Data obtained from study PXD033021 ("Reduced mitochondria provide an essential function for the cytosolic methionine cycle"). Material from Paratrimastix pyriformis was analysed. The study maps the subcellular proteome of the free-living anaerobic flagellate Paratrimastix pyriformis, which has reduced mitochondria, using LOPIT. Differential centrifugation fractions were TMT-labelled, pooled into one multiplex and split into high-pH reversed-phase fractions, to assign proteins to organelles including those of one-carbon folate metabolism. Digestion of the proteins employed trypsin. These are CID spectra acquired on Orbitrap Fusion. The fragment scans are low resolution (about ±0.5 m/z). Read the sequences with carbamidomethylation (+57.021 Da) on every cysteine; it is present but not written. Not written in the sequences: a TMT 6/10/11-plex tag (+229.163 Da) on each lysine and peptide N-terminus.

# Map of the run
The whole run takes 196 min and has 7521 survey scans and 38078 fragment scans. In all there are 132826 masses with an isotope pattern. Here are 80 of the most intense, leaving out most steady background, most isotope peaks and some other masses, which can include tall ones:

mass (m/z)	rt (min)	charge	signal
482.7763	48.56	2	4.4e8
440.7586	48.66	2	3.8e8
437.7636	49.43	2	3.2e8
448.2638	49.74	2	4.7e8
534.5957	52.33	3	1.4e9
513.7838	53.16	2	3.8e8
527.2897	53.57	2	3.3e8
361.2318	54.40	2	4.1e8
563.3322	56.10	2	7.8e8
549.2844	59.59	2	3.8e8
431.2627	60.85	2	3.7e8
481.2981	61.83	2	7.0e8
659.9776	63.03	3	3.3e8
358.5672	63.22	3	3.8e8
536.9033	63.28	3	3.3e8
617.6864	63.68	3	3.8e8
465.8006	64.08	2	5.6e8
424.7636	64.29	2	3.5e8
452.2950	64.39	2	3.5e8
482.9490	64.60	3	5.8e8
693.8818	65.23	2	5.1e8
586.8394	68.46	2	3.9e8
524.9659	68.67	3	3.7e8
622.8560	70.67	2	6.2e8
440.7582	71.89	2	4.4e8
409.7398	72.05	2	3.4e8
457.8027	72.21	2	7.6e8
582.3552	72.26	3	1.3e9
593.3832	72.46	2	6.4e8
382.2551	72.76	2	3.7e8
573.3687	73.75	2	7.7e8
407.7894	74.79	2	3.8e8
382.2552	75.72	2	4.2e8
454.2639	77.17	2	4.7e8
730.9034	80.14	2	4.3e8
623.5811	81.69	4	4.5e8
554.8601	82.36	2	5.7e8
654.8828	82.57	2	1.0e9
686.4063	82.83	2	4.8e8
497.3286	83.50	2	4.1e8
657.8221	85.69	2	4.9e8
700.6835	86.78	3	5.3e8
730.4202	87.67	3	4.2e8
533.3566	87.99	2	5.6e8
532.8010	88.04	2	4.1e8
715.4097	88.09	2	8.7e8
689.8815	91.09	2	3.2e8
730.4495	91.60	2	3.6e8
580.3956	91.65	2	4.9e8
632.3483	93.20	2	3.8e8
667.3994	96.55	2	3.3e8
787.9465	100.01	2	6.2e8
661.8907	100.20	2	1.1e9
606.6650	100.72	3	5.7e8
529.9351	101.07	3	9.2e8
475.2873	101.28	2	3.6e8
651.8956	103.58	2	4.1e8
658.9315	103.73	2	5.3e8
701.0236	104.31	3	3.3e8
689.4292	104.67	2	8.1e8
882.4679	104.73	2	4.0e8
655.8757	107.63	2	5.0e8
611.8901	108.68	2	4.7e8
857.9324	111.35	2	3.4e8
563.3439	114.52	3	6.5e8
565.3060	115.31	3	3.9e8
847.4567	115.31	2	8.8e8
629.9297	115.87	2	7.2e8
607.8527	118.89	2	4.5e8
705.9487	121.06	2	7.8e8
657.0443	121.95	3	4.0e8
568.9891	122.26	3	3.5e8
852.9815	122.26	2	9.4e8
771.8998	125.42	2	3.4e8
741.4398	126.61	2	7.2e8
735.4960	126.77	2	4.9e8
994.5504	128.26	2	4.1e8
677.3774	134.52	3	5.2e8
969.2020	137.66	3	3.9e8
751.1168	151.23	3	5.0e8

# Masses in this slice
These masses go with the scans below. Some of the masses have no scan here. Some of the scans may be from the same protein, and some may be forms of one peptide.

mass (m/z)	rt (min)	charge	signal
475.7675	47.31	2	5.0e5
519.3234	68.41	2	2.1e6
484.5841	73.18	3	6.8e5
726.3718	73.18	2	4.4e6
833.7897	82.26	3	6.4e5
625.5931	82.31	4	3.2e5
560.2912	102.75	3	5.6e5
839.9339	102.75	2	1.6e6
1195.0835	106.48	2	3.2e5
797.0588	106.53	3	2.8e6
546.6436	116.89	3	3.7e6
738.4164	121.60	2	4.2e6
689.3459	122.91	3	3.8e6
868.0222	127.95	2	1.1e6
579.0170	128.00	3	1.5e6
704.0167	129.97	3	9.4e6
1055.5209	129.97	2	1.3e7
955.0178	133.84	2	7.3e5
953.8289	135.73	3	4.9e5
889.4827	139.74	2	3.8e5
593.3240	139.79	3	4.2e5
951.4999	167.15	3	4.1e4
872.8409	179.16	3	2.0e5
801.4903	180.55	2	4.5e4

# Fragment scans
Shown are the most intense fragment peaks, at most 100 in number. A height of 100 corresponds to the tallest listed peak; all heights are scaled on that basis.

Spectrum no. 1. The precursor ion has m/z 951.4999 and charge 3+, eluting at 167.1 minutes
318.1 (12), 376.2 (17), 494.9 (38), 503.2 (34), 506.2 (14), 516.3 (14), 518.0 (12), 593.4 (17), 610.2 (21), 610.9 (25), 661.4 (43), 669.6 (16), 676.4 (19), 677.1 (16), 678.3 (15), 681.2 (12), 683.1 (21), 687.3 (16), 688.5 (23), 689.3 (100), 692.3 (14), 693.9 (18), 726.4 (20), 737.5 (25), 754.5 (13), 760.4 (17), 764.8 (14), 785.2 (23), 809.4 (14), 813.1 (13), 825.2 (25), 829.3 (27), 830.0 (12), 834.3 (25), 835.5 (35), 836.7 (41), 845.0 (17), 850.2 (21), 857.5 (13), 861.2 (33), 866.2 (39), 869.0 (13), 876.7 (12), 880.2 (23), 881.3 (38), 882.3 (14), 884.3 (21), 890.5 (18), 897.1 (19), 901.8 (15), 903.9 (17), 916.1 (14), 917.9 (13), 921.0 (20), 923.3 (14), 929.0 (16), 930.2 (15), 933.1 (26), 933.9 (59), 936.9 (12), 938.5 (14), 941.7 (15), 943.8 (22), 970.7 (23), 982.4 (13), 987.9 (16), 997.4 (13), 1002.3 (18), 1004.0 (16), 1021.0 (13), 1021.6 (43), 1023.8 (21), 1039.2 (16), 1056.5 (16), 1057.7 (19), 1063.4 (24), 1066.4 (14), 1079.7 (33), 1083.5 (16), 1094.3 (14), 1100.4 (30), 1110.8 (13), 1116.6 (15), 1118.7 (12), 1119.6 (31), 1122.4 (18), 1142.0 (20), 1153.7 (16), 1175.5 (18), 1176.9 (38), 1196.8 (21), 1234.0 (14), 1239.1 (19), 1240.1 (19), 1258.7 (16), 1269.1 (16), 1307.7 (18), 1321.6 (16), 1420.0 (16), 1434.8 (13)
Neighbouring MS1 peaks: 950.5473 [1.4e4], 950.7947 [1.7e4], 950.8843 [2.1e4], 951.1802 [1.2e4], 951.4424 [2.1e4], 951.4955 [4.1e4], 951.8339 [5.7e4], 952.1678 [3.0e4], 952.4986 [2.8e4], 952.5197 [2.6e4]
Sequence: unknown

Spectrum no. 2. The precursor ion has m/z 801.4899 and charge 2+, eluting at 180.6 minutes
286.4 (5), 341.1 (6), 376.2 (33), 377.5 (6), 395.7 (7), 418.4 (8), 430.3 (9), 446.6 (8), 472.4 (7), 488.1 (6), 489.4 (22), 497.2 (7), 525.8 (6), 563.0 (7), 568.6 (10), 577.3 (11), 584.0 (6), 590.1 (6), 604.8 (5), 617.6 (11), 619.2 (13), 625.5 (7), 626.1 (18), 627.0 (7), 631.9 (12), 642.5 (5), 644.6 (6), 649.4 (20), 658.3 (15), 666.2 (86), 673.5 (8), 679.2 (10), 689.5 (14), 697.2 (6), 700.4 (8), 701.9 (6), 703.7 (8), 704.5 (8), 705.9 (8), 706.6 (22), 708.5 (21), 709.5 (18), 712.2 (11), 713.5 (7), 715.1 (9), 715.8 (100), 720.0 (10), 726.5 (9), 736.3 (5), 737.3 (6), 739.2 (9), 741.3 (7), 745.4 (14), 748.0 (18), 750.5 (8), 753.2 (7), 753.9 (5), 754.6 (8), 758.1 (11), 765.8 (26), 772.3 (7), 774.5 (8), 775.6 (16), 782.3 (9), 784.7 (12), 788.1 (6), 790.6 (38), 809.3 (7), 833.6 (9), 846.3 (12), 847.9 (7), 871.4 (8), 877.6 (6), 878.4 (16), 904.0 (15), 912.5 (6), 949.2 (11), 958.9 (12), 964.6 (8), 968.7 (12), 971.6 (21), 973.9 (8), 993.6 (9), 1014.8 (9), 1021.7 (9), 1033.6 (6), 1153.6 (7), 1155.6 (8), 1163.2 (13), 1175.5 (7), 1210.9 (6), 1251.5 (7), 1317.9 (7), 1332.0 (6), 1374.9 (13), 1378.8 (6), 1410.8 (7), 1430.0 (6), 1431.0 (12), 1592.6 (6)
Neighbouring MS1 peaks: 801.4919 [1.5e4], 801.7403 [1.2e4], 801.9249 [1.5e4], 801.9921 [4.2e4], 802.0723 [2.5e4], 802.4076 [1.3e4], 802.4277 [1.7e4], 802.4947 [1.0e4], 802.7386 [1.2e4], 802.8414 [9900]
Sequence: no confident match

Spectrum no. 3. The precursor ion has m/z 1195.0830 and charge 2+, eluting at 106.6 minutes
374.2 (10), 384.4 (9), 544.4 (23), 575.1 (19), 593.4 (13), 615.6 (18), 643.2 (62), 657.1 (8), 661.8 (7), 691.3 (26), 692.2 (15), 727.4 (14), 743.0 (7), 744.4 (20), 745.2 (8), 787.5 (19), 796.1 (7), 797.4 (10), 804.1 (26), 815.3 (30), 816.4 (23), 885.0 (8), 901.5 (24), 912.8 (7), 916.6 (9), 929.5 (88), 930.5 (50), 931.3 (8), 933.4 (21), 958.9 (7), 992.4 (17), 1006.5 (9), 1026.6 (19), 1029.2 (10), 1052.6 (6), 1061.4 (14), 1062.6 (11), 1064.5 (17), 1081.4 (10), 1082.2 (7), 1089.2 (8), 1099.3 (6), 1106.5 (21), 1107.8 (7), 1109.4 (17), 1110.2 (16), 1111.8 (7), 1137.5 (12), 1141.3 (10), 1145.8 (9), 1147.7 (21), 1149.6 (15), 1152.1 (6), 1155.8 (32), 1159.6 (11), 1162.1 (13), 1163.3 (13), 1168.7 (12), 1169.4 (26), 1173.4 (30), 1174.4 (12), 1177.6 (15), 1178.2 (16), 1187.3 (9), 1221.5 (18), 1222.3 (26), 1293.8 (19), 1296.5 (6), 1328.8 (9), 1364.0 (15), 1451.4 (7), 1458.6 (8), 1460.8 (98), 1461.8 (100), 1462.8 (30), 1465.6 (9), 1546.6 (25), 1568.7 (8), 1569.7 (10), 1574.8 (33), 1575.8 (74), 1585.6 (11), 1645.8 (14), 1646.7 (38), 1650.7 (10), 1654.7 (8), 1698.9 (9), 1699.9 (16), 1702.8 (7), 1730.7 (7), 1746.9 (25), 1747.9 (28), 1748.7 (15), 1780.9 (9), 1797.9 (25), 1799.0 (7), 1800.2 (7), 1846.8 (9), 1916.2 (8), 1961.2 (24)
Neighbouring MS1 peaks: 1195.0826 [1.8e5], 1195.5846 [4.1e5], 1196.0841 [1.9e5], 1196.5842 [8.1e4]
Sequence: AENVTANPAACEQLVWACR [98%]
Assigned peaks: 691.3: y(5), 1061.4: y(8), 1221.5: y(9), 1460.8: y(12), 1574.8: y(13), 1645.8: y(14), 1746.9: y(15), 544.4: b(3), 643.2: b(4), 744.4: b(5), 815.3: b(6), 929.5: b(7), 1026.6: b(8), 1168.7: b(10), 1585.6: b(13), 1698.9: b(14), 1797.9: b(15), 727.4: b(5)-NH3, 797.4: b(6)-H2O, 1568.7: b(13)-NH3, 1780.9: b(15)-NH3, 901.5: a(7), 787.5: a(6) or y(6)-NH3, 692.2: y(5) M+1, 930.5: b(7) M+1, 1062.6: y(8) M+1, 1461.8: y(12) M+1, 1747.9: y(15) M+1, 1799.0: b(15) M+1

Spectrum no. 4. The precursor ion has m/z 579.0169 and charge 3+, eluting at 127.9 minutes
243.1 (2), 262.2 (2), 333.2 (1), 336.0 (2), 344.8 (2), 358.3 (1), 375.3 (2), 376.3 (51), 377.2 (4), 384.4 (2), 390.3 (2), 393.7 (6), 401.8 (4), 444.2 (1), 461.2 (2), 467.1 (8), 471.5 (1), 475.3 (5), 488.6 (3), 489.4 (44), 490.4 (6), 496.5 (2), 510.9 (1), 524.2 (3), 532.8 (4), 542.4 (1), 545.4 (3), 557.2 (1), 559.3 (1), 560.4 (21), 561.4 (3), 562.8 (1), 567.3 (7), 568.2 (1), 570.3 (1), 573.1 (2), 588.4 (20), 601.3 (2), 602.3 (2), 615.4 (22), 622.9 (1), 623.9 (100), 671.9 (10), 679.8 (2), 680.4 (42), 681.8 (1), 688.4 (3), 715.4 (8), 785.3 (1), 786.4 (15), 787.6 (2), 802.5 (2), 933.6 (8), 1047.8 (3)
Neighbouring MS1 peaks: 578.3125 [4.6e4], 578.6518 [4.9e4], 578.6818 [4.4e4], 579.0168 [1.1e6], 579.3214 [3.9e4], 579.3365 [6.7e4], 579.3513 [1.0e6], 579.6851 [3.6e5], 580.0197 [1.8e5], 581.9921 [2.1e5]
Sequence: MAIGLAFNQAIK [99%]
Assigned peaks: 376.3: y(1), 489.4: y(2), 560.4: y(3), 802.5: y(5), 401.8: y(5) 2+, 475.3: y(6) 2+, 567.3: y(8) 2+, 545.4: b(3), 715.4: b(5), 786.4: b(6), 393.7: b(6) 2+, 933.6: b(7), 524.2: b(8) 2+, 588.4: b(9) 2+, 623.9: b(10) 2+, 680.4: b(11) 2+, 573.1: precursor-H2O 3+, 377.2: y(1) M+1, 490.4: y(2) M+1, 561.4: y(3) M+1, 787.6: b(6) M+1

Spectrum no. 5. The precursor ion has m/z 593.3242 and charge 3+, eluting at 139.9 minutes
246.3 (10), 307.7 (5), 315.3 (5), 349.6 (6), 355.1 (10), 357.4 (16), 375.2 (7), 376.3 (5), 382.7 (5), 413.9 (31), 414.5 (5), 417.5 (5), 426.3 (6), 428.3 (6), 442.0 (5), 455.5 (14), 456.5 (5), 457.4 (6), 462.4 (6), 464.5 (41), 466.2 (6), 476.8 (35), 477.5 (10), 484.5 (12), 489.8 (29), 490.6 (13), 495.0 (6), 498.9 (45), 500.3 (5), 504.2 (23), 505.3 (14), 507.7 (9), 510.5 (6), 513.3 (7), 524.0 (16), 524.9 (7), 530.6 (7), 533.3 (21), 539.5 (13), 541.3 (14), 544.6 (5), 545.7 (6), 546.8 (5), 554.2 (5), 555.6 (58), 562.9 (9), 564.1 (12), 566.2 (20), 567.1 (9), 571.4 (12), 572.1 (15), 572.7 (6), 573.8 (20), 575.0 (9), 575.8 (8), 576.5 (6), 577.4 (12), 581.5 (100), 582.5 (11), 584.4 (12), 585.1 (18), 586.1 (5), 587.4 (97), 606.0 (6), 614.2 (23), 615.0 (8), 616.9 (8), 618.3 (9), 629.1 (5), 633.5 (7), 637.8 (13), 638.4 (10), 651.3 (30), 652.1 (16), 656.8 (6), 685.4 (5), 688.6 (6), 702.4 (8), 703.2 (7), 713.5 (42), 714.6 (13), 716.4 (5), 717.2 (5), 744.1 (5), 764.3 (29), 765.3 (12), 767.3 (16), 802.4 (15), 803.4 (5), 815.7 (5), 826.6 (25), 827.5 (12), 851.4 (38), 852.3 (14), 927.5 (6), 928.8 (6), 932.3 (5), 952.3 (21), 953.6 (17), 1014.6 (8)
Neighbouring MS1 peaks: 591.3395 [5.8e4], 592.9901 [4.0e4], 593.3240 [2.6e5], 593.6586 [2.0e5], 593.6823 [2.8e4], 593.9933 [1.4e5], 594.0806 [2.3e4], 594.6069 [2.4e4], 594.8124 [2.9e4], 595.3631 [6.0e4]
Sequence: IAAEVLTSLM[Oxidation]EEAR [99%]
Assigned peaks: 246.3: y(2), 375.2: y(3), 504.2: y(4), 651.3: y(5), 764.3: y(6), 851.4: y(7), 426.3: y(7) 2+, 952.3: y(8), 476.8: y(8) 2+, 533.3: y(9) 2+, 614.2: b(4), 713.5: b(5), 826.6: b(6), 413.9: b(6) 2+, 927.5: b(7), 464.5: b(7) 2+, 1014.6: b(8), 637.8: b(10) 2+, 767.3: b(12) 2+, 802.4: b(13) 2+, 498.9: b(8)-H2O 2+, 555.6: b(9)-H2O 2+, 315.3: a(1), 457.4: a(3), 587.4: precursor-H2O 3+, 615.0: b(4) M+1, 652.1: y(5) M+1, 714.6: b(5) M+1, 765.3: y(6) M+1, 827.5: b(6) M+1, 852.3: y(7) M+1

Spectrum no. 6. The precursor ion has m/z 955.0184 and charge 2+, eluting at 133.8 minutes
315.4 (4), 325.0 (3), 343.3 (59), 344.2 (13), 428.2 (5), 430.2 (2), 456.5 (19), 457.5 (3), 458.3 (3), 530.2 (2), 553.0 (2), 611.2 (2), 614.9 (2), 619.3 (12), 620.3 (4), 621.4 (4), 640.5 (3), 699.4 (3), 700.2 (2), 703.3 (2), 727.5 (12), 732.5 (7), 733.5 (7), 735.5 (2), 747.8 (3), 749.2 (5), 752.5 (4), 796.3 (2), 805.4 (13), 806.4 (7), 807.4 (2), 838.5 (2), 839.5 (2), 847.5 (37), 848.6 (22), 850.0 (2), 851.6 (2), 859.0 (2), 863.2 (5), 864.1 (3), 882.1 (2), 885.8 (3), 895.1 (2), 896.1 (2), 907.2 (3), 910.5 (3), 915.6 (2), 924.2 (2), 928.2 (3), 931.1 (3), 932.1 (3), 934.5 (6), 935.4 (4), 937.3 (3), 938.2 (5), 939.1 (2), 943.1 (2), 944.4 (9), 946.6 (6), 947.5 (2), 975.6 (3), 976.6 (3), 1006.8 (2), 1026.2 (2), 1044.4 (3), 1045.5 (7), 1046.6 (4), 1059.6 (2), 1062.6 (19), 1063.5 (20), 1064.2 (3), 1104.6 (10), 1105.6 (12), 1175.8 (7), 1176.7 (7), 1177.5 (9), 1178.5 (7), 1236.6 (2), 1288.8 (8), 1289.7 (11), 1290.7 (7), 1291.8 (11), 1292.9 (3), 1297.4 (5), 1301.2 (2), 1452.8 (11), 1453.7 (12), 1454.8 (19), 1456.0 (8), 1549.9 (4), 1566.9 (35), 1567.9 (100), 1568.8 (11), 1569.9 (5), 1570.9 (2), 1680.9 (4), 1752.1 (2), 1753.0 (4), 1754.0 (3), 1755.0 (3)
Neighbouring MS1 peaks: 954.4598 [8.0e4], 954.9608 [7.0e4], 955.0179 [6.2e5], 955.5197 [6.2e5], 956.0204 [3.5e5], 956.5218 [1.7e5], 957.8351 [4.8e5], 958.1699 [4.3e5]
Sequence: LIYLDQEALYDPAR [99%]
Assigned peaks: 458.3: y(4), 805.4: y(7), 934.5: y(8), 1062.6: y(9), 1177.5: y(10), 1453.7: y(12), 727.5: y(12) 2+, 456.5: b(2), 619.3: b(3), 732.5: b(4), 847.5: b(5), 975.6: b(6), 1104.6: b(7), 1175.8: b(8), 1288.8: b(9), 1045.5: y(9)-NH3, 315.4: a(1), 343.3: y(3) or b(1), 1566.9: y(13) or b(11), 457.5: b(2) M+1, 620.3: b(3) M+1, 806.4: y(7) M+1, 848.6: b(5) M+1, 935.4: y(8) M+1, 1046.6: y(9)-NH3 M+1, 1176.7: b(8) M+1, 1178.5: y(10) M+1

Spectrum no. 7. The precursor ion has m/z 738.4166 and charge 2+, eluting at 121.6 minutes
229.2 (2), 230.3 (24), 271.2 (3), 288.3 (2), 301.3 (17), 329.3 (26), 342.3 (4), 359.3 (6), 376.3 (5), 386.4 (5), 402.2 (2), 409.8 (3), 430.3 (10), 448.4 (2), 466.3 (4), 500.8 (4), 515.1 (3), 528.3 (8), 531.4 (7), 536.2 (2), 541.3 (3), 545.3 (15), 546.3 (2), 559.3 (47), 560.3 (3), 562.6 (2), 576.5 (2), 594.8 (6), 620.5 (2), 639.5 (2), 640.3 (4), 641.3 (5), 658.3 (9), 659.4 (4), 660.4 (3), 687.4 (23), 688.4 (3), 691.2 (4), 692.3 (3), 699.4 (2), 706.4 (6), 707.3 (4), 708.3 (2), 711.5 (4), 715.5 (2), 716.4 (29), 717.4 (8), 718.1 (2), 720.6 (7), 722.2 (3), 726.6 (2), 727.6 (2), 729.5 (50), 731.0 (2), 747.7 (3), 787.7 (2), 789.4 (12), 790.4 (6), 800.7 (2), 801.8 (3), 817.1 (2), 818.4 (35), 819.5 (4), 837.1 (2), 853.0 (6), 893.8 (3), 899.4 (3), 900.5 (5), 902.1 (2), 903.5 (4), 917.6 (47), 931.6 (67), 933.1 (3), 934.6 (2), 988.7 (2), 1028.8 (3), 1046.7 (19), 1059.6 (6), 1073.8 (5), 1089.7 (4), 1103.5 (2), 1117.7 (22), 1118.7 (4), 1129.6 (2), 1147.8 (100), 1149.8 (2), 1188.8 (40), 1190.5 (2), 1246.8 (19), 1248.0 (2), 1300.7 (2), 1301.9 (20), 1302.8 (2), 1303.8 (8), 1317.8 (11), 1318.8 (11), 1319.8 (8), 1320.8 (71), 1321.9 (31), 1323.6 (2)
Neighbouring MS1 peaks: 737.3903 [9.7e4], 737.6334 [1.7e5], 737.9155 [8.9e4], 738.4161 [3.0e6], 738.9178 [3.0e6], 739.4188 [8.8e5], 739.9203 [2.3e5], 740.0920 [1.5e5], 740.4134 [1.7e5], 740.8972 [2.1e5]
Sequence: VTEQMLWAIR [99%]
Assigned peaks: 288.3: y(2), 359.3: y(3), 545.3: y(4), 658.3: y(5), 789.4: y(6), 917.6: y(7), 1046.7: y(8), 1147.8: y(9), 329.3: b(1), 430.3: b(2), 559.3: b(3), 687.4: b(4), 818.4: b(5), 931.6: b(6), 1117.7: b(7), 1188.8: b(8), 1301.9: b(9), 271.2: y(2)-NH3, 342.3: y(3)-NH3, 528.3: y(4)-NH3, 641.3: y(5)-NH3, 900.5: y(7)-NH3, 541.3: b(3)-H2O, 301.3: a(1), 531.4: a(3), 1089.7: a(7), 729.5: precursor-H2O 2+, 546.3: y(4) M+1, 560.3: b(3) M+1, 688.4: b(4) M+1, 790.4: y(6) M+1, 819.5: b(5) M+1, 1118.7: b(7) M+1, 1302.8: b(9) M+1

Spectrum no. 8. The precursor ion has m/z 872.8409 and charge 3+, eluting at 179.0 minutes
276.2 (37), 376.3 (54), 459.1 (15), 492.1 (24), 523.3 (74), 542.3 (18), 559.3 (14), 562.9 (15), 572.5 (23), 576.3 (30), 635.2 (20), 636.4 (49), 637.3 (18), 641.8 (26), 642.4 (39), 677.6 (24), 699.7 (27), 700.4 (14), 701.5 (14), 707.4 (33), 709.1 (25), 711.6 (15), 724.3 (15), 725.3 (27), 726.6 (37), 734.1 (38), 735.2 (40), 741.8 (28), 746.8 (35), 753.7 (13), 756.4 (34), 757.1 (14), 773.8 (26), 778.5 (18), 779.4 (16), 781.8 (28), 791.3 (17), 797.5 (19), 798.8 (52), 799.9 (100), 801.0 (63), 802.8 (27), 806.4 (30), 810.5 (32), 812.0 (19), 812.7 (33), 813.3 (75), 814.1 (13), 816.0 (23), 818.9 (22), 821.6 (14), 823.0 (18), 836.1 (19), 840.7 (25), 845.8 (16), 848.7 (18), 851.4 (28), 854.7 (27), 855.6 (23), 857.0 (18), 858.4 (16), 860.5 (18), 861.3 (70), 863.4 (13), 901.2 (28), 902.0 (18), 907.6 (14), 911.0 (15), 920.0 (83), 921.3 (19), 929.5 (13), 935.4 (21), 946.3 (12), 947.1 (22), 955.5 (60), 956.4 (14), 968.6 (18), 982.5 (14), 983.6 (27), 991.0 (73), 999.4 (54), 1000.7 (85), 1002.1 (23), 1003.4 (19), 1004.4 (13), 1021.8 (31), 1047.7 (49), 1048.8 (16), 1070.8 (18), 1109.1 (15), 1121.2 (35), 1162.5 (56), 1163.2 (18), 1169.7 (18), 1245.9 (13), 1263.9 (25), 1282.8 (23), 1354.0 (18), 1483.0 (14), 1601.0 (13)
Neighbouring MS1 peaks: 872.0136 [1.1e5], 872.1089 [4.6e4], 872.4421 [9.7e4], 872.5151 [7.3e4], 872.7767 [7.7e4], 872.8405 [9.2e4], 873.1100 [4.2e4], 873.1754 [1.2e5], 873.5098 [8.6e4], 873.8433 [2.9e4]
Sequence: AGTILQGISVIAEINEAALM[Oxidation]K [99%]
Assigned peaks: 376.3: y(1), 523.3: y(2), 636.4: y(3), 707.4: y(4), 778.5: y(5), 907.6: y(6), 724.3: y(11) 2+, 773.8: y(12) 2+, 813.3: b(6), 983.6: b(8), 1169.7: b(10), 1282.8: b(11), 642.4: b(11) 2+, 677.6: b(12) 2+, 741.8: b(13) 2+, 798.8: b(14) 2+, 920.0: b(16) 2+, 955.5: b(17) 2+, 991.0: b(18) 2+, 1047.7: b(19) 2+, 1121.2: b(20) 2+, 576.3: b(10)-H2O 2+, 911.0: b(16)-H2O 2+, 637.3: y(3) M+1

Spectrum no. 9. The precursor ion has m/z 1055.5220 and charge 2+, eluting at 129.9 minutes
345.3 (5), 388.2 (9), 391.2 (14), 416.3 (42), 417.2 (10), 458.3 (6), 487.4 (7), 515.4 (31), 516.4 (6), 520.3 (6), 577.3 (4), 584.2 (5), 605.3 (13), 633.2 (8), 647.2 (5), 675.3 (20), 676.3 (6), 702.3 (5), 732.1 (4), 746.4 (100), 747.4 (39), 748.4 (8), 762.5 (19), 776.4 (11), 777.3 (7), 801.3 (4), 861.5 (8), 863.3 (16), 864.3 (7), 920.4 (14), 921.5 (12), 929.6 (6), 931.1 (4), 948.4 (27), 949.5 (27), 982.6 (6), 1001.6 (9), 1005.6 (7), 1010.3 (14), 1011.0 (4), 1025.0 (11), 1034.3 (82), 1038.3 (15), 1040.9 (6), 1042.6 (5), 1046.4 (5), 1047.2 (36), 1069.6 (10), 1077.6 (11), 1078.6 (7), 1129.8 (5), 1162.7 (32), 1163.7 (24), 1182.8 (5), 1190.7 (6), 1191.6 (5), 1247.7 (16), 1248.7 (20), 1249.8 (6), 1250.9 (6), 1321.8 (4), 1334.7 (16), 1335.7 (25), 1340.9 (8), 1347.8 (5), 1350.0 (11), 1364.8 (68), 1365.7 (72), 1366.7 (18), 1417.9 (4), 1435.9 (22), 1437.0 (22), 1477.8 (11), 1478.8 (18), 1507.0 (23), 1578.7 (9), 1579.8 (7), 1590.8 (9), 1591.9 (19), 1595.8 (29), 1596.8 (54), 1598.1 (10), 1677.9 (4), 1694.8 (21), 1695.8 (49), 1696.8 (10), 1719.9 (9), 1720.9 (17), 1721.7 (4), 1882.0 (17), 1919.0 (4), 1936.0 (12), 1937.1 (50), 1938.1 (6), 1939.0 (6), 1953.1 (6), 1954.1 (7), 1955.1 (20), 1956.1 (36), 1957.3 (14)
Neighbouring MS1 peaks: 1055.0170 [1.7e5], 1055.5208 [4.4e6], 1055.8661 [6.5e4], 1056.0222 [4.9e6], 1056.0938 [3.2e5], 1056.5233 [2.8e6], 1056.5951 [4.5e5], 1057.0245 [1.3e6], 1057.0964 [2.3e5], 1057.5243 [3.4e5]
Sequence: WVCTSGLESDLLETDR [99%]
Assigned peaks: 391.2: y(3), 520.3: y(4), 746.4: y(6), 861.5: y(7), 948.4: y(8), 1077.6: y(9), 1190.7: y(10), 1247.7: y(11), 1334.7: y(12), 1595.8: y(14), 1694.8: y(15), 416.3: b(1), 515.4: b(2), 675.3: b(3), 776.4: b(4), 863.3: b(5), 920.4: b(6), 1162.7: b(8), 1364.8: b(10), 1477.8: b(11), 1590.8: b(12), 1719.9: b(13), 1936.0: b(15), 1578.7: y(14)-NH3, 1677.9: y(15)-NH3, 388.2: a(1), 487.4: a(2), 1005.6: a(7), 417.2: b(1) M+1, 516.4: b(2) M+1, 676.3: b(3) M+1, 747.4: y(6) M+1, 777.3: b(4) M+1, 864.3: b(5) M+1, 1078.6: y(9) M+1, 1163.7: b(8) M+1, 1191.6: y(10) M+1, 1365.7: b(10) M+1, 1579.8: y(14)-NH3 M+1

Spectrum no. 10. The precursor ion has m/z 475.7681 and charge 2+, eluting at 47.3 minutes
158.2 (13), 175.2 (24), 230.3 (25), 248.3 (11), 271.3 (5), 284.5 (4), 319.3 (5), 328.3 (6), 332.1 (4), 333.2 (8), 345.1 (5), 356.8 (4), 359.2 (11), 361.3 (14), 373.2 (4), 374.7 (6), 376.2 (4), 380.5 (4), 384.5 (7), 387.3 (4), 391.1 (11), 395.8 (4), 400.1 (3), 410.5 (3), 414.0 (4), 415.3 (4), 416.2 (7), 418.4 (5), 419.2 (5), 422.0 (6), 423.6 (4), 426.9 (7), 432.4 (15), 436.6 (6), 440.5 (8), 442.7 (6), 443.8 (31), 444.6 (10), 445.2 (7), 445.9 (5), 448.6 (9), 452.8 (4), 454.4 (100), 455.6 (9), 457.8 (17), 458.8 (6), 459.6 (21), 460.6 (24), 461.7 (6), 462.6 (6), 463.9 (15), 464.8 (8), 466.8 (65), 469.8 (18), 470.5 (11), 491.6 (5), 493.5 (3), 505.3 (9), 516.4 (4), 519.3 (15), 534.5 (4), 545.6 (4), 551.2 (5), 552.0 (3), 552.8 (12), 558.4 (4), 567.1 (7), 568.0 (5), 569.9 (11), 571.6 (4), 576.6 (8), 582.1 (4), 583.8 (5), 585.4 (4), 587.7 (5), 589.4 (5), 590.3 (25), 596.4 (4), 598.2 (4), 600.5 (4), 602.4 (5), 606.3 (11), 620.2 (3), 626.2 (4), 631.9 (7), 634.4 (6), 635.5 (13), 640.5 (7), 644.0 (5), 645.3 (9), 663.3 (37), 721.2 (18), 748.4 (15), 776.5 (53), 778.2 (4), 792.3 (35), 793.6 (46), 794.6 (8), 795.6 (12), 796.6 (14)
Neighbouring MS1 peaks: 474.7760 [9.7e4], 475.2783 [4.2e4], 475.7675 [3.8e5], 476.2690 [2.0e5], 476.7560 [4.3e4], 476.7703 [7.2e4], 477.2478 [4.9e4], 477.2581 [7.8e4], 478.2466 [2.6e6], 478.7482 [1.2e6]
Sequence: MASSGLR [95%]
Assigned peaks: 175.2: y(1), 590.3: y(6), 361.3: b(1), 606.3: b(4), 663.3: b(5), 776.5: b(6), 158.2: y(1)-NH3, 645.3: b(5)-H2O, 333.2: a(1), 432.4: b(2) or y(4), 519.3: b(3) or y(5), 466.8: precursor-H2O 2+

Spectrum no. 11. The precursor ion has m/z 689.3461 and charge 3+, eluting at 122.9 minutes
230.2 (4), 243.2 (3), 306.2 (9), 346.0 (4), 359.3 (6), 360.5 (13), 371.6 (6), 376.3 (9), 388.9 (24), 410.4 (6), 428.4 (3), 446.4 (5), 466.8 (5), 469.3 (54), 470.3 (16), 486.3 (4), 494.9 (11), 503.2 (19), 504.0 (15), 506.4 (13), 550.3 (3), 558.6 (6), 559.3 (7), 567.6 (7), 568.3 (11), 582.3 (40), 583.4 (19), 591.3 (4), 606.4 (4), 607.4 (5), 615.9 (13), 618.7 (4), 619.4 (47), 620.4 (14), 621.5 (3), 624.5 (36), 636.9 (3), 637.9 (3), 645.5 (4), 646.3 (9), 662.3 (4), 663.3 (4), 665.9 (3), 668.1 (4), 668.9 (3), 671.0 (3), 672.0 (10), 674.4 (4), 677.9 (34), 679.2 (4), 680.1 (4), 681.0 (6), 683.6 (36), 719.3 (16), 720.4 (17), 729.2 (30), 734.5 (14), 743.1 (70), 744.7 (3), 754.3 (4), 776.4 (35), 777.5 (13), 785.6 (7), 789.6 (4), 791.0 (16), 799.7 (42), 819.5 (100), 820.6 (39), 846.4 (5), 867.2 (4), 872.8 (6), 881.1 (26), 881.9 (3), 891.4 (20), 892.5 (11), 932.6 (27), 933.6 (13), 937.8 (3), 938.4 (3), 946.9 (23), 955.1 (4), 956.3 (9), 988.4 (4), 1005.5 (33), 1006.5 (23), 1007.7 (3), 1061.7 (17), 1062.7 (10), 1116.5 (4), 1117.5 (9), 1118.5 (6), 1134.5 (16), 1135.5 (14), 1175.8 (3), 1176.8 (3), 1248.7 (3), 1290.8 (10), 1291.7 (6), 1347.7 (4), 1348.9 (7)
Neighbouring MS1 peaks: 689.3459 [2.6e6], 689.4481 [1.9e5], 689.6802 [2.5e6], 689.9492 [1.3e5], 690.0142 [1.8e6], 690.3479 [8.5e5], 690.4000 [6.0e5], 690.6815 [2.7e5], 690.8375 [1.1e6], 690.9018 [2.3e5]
Sequence: EFLAELENDGHIYMR [99%]
Assigned peaks: 306.2: y(2), 469.3: y(3), 582.3: y(4), 719.3: y(5), 776.4: y(6), 388.9: y(6) 2+, 891.4: y(7), 446.4: y(7) 2+, 1005.5: y(8), 503.2: y(8) 2+, 1134.5: y(9), 624.5: y(10) 2+, 359.3: b(1), 506.4: b(2), 619.4: b(3), 819.5: b(5), 932.6: b(6), 1061.7: b(7), 1290.8: b(9), 1347.7: b(10), 674.4: b(10) 2+, 743.1: b(11) 2+, 799.7: b(12) 2+, 881.1: b(13) 2+, 946.9: b(14) 2+, 1116.5: y(9)-H2O, 1117.5: y(9)-NH3, 683.6: precursor-H2O 3+, 470.3: y(3) M+1, 583.4: y(4) M+1, 620.4: b(3) M+1, 777.5: y(6) M+1, 820.6: b(5) M+1, 892.5: y(7) M+1, 933.6: b(6) M+1, 1006.5: y(8) M+1, 1062.7: b(7) M+1, 1118.5: y(9)-NH3 M+1, 1135.5: y(9) M+1, 1291.7: b(9) M+1

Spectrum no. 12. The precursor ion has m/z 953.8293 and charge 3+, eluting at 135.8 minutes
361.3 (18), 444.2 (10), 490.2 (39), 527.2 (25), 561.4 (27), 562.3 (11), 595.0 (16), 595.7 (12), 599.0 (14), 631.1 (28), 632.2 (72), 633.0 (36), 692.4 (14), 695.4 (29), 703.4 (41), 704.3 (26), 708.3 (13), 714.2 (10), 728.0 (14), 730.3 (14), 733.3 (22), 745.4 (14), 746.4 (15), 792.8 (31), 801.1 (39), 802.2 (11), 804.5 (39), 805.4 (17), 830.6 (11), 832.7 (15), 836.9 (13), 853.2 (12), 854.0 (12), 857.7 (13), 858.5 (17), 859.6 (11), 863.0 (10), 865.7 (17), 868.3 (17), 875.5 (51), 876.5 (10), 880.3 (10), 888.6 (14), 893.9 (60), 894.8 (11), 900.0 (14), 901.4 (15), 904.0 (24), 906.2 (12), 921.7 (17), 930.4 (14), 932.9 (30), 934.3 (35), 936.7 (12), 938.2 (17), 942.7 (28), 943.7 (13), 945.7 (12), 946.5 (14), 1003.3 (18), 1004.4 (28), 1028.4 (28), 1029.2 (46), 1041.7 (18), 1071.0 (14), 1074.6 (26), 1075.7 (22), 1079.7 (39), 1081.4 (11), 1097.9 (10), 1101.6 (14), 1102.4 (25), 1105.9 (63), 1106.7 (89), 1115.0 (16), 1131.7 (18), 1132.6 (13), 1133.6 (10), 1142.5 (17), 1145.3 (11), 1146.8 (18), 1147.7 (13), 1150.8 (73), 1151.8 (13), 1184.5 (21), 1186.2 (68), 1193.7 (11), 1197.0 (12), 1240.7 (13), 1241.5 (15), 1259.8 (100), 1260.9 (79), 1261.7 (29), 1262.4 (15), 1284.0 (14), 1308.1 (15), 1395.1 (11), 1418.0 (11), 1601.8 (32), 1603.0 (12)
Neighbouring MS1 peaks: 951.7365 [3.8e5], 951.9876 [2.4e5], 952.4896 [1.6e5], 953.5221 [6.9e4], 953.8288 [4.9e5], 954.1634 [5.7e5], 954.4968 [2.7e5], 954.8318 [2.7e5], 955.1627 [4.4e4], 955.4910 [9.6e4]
Sequence: SPAFLSLGEGAPSSALAAQATAAAEEGR [99%]
Assigned peaks: 361.3: y(3), 490.2: y(4), 561.4: y(5), 632.2: y(6), 703.4: y(7), 804.5: y(8), 875.5: y(9), 1003.3: y(10), 1074.6: y(11), 801.1: y(17) 2+, 745.4: b(5), 945.7: b(7), 1131.7: b(9), 1259.8: b(11), 1601.8: b(15), 893.9: b(17) 2+, 1240.7: y(13)-H2O, 1115.0: y(24) 2+ or b(22) 2+, 562.3: y(5) M+1, 633.0: y(6) M+1, 805.4: y(8) M+1, 876.5: y(9) M+1, 1075.7: y(11) M+1, 1132.6: b(9) M+1, 1260.9: b(11) M+1, 1603.0: b(15) M+1

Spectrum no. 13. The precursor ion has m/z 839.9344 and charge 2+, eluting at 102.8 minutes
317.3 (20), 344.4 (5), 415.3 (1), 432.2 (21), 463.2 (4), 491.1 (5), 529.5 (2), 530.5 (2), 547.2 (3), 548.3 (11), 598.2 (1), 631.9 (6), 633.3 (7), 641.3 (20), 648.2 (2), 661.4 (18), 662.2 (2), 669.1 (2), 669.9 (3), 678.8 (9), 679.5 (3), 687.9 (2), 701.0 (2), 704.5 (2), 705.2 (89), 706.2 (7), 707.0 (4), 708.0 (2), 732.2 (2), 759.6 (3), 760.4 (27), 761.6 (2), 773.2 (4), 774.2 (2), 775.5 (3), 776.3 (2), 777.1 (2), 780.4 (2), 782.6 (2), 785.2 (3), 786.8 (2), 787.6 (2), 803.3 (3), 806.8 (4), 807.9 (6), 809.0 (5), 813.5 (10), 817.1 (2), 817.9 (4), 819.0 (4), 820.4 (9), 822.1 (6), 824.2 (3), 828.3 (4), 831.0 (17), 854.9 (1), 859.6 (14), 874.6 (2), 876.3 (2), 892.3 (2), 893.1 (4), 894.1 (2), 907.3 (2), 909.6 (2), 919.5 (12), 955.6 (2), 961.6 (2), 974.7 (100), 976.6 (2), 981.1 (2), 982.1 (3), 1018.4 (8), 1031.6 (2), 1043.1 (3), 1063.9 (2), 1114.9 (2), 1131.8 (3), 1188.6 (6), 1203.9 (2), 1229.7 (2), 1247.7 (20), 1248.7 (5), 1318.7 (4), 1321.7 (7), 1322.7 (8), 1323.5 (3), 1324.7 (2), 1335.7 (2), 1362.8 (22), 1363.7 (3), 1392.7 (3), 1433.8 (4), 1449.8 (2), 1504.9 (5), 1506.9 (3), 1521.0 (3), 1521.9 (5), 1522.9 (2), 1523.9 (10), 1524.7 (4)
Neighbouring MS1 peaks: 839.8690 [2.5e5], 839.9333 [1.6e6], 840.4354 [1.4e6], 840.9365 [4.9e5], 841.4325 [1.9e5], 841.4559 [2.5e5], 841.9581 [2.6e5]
Sequence: GGFGLVVDGTDDAAR [99%]
Assigned peaks: 317.3: y(3), 432.2: y(4), 547.2: y(5), 705.2: y(7), 820.4: y(8), 919.5: y(9), 1018.4: y(10), 1188.6: y(12), 1335.7: y(13), 1392.7: y(14), 548.3: b(4), 661.4: b(5), 760.4: b(6), 859.6: b(7), 974.7: b(8), 1031.6: b(9), 1247.7: b(11), 1362.8: b(12), 1433.8: b(13), 1504.9: b(14), 803.3: y(8)-NH3, 1318.7: y(13)-NH3, 463.2: a(3), 633.3: a(5), 831.0: precursor-H2O 2+, 662.2: b(5) M+1, 706.2: y(7) M+1, 1248.7: b(11) M+1, 1363.7: b(12) M+1

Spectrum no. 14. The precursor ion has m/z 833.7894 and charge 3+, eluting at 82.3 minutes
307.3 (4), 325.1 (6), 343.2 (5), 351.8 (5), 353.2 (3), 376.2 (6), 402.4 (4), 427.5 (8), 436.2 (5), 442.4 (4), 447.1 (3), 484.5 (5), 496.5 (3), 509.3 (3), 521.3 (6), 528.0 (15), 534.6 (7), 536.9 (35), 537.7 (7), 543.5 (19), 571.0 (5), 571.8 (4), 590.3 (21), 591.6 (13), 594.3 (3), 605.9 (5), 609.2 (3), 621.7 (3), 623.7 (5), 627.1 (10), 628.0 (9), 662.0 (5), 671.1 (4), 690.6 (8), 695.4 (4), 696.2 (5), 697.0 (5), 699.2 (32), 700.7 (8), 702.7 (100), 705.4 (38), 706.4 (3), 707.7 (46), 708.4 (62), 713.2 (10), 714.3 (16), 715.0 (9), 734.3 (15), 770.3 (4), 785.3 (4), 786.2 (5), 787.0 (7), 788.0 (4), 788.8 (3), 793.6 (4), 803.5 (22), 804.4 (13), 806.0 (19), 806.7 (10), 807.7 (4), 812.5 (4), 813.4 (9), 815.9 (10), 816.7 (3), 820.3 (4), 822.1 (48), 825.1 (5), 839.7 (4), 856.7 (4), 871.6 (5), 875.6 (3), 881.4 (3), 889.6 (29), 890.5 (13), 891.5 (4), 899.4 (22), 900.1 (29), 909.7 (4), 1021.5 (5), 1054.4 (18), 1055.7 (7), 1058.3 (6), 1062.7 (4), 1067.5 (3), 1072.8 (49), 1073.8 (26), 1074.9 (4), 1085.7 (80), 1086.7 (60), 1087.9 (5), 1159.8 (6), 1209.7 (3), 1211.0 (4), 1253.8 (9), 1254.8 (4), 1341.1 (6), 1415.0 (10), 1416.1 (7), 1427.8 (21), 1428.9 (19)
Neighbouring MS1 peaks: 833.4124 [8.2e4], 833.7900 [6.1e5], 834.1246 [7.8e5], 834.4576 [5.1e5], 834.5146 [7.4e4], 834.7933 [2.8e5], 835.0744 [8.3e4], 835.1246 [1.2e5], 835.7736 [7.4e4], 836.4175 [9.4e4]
Sequence: AM[Oxidation]AAPTTPVPASSPTATPASAK [99%]
Assigned peaks: 376.2: y(1), 534.6: y(3), 702.7: y(5), 803.5: y(6), 1072.8: y(9), 536.9: y(9) 2+, 1159.8: y(10), 1415.0: y(13), 707.7: y(13) 2+, 806.0: y(15) 2+, 590.3: b(4), 889.6: b(7), 1085.7: b(9), 543.5: b(9) 2+, 1253.8: b(11), 1427.8: b(13), 714.3: b(13) 2+, 813.4: b(15) 2+, 899.4: b(17) 2+, 1055.7: y(9)-NH3, 699.2: y(13)-H2O 2+, 871.6: b(7)-H2O, 705.4: b(13)-H2O 2+, 804.4: y(6) M+1, 890.5: b(7) M+1, 1073.8: y(9) M+1, 1086.7: b(9) M+1, 1254.8: b(11) M+1, 1416.1: y(13) M+1, 1428.9: b(13) M+1

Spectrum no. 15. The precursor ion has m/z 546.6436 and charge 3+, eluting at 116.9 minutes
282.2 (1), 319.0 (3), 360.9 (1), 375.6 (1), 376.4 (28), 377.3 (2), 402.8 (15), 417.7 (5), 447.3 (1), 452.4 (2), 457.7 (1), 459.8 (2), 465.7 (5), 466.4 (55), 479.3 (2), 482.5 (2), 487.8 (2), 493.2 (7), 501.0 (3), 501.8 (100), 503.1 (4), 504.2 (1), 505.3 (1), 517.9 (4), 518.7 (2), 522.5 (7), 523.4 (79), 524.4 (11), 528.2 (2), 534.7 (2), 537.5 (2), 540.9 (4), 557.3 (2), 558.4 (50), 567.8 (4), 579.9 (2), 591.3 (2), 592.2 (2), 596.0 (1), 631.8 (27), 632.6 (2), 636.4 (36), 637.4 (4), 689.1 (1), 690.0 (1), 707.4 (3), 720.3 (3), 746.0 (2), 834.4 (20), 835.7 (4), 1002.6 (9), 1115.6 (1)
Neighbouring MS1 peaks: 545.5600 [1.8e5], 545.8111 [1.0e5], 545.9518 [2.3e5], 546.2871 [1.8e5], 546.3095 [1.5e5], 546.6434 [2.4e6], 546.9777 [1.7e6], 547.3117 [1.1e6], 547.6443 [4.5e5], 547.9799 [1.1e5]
Sequence: MMVENPALFK [99%]
Assigned peaks: 376.4: y(1), 523.4: y(2), 636.4: y(3), 707.4: y(4), 402.8: y(5) 2+, 591.3: b(3), 720.3: b(4), 834.4: b(5), 417.7: b(5) 2+, 466.4: b(6) 2+, 1002.6: b(7), 501.8: b(7) 2+, 558.4: b(8) 2+, 631.8: b(9) 2+, 540.9: precursor-H2O 3+, 377.3: y(1) M+1, 637.4: y(3) M+1

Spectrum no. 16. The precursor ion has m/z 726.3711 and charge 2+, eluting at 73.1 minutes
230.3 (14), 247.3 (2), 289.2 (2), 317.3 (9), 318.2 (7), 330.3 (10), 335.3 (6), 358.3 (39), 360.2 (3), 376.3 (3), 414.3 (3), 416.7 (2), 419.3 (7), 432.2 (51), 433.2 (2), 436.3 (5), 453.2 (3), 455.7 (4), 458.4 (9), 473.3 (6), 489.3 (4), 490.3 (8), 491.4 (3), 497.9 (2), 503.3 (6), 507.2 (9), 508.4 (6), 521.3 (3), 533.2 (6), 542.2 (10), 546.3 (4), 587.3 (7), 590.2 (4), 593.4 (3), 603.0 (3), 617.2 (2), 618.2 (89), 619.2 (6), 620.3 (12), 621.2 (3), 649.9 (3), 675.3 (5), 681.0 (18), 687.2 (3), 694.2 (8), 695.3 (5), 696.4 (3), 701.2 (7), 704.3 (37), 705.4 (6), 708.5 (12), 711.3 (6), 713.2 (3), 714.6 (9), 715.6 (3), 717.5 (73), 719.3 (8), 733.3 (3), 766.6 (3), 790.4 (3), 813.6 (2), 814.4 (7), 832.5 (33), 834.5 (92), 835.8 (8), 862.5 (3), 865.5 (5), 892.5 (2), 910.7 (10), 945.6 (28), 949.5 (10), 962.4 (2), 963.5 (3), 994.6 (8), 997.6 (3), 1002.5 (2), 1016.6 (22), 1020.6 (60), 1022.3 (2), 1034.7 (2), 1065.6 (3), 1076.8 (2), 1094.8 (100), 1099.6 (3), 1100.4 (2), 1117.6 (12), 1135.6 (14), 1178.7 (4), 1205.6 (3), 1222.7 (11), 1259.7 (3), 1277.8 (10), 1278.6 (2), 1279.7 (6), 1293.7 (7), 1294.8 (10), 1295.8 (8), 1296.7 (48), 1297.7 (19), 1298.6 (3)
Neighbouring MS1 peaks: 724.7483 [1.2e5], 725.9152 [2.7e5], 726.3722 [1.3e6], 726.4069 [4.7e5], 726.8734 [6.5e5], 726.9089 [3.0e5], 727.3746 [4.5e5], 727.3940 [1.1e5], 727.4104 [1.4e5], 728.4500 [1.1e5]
Sequence: SDADTIIATCR [99%]
Assigned peaks: 335.3: y(2), 436.3: y(3), 507.2: y(4), 620.3: y(5), 834.5: y(7), 949.5: y(8), 1020.6: y(9), 1135.6: y(10), 317.3: b(1), 432.2: b(2), 503.3: b(3), 618.2: b(4), 719.3: b(5), 832.5: b(6), 945.6: b(7), 1016.6: b(8), 1117.6: b(9), 1277.8: b(10), 419.3: y(3)-NH3, 489.3: y(4)-H2O, 490.3: y(4)-NH3, 358.3: y(6)-H2O 2+, 1002.5: y(9)-H2O, 414.3: b(2)-H2O, 814.4: b(6)-H2O, 1099.6: b(9)-H2O, 1259.7: b(10)-H2O, 289.2: a(1), 590.2: a(4), 717.5: precursor-H2O 2+, 433.2: b(2) M+1, 491.4: y(4)-NH3 M+1, 619.2: b(4) M+1, 621.2: y(5) M+1, 1100.4: b(9)-H2O M+1, 1278.6: b(10) M+1

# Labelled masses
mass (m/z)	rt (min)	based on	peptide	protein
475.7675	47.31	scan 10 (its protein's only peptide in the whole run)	MASSGLR	Ion-transporting P-type ATPase (A0ABQ8UT67) (rests on one peptide)
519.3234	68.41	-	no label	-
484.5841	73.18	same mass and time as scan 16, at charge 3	SDADTIIATCR	Importin subunit alpha (A0ABQ8UMY3)
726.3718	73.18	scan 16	SDADTIIATCR	Importin subunit alpha (A0ABQ8UMY3)
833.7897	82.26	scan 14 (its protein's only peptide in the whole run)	AM[Oxidation]AAPTTPVPASSPTATPASAK	Nucleolar and coiled-body phosphoprotein 1 (A0ABQ8USZ7) (rests on one peptide)
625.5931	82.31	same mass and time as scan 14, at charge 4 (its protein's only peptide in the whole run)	AM[Oxidation]AAPTTPVPASSPTATPASAK	Nucleolar and coiled-body phosphoprotein 1 (A0ABQ8USZ7) (rests on one peptide)
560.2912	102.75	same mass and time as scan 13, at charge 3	GGFGLVVDGTDDAAR	urocanate hydratase (A0ABQ8UQS3)
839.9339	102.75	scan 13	GGFGLVVDGTDDAAR	urocanate hydratase (A0ABQ8UQS3)
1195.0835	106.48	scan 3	AENVTANPAACEQLVWACR	Importin subunit alpha (A0ABQ8UMY3)
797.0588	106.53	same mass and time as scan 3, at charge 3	AENVTANPAACEQLVWACR	Importin subunit alpha (A0ABQ8UMY3)
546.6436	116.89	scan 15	MMVENPALFK	urocanate hydratase (A0ABQ8UQS3)
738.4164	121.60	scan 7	VTEQMLWAIR	Importin subunit alpha (A0ABQ8UMY3)
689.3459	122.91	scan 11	EFLAELENDGHIYMR	urocanate hydratase (A0ABQ8UQS3)
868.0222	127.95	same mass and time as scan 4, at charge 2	MAIGLAFNQAIK	urocanate hydratase (A0ABQ8UQS3)
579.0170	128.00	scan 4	MAIGLAFNQAIK	urocanate hydratase (A0ABQ8UQS3)
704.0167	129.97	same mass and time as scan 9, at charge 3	WVCTSGLESDLLETDR	urocanate hydratase (A0ABQ8UQS3)
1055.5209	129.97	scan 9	WVCTSGLESDLLETDR	urocanate hydratase (A0ABQ8UQS3)
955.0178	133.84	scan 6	LIYLDQEALYDPAR	Nuclear pore complex protein (A0ABQ8UNH9)
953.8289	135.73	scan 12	SPAFLSLGEGAPSSALAAQATAAAEEGR	Nuclear pore complex protein (A0ABQ8UNH9)
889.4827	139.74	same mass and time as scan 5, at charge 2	IAAEVLTSLM[Oxidation]EEAR	urocanate hydratase (A0ABQ8UQS3)
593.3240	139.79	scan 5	IAAEVLTSLM[Oxidation]EEAR	urocanate hydratase (A0ABQ8UQS3)
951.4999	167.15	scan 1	no label	-
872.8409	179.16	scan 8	AGTILQGISVIAEINEAALM[Oxidation]K	urocanate hydratase (A0ABQ8UQS3)
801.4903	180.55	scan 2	no label	-

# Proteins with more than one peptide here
- Scans 3, 7 and 16: 3 peptides of Importin subunit alpha (PAPYR_3162, A0ABQ8UMY3). These scans cover residues 26-36, 211-220 and 428-446 of its 513 residues.
- Scans 4, 5, 8, 9, 11, 13 and 15: 7 peptides of urocanate hydratase (PAPYR_5116, A0ABQ8UQS3). These scans cover residues 69-83, 258-278, 365-374, 447-476, 525-536 and 608-622 of its 679 residues.
- Scans 6 and 12: 2 peptides of Nuclear pore complex protein (PAPYR_2969, A0ABQ8UNH9). These scans cover residues 401-414 and 818-845 of its 1393 residues.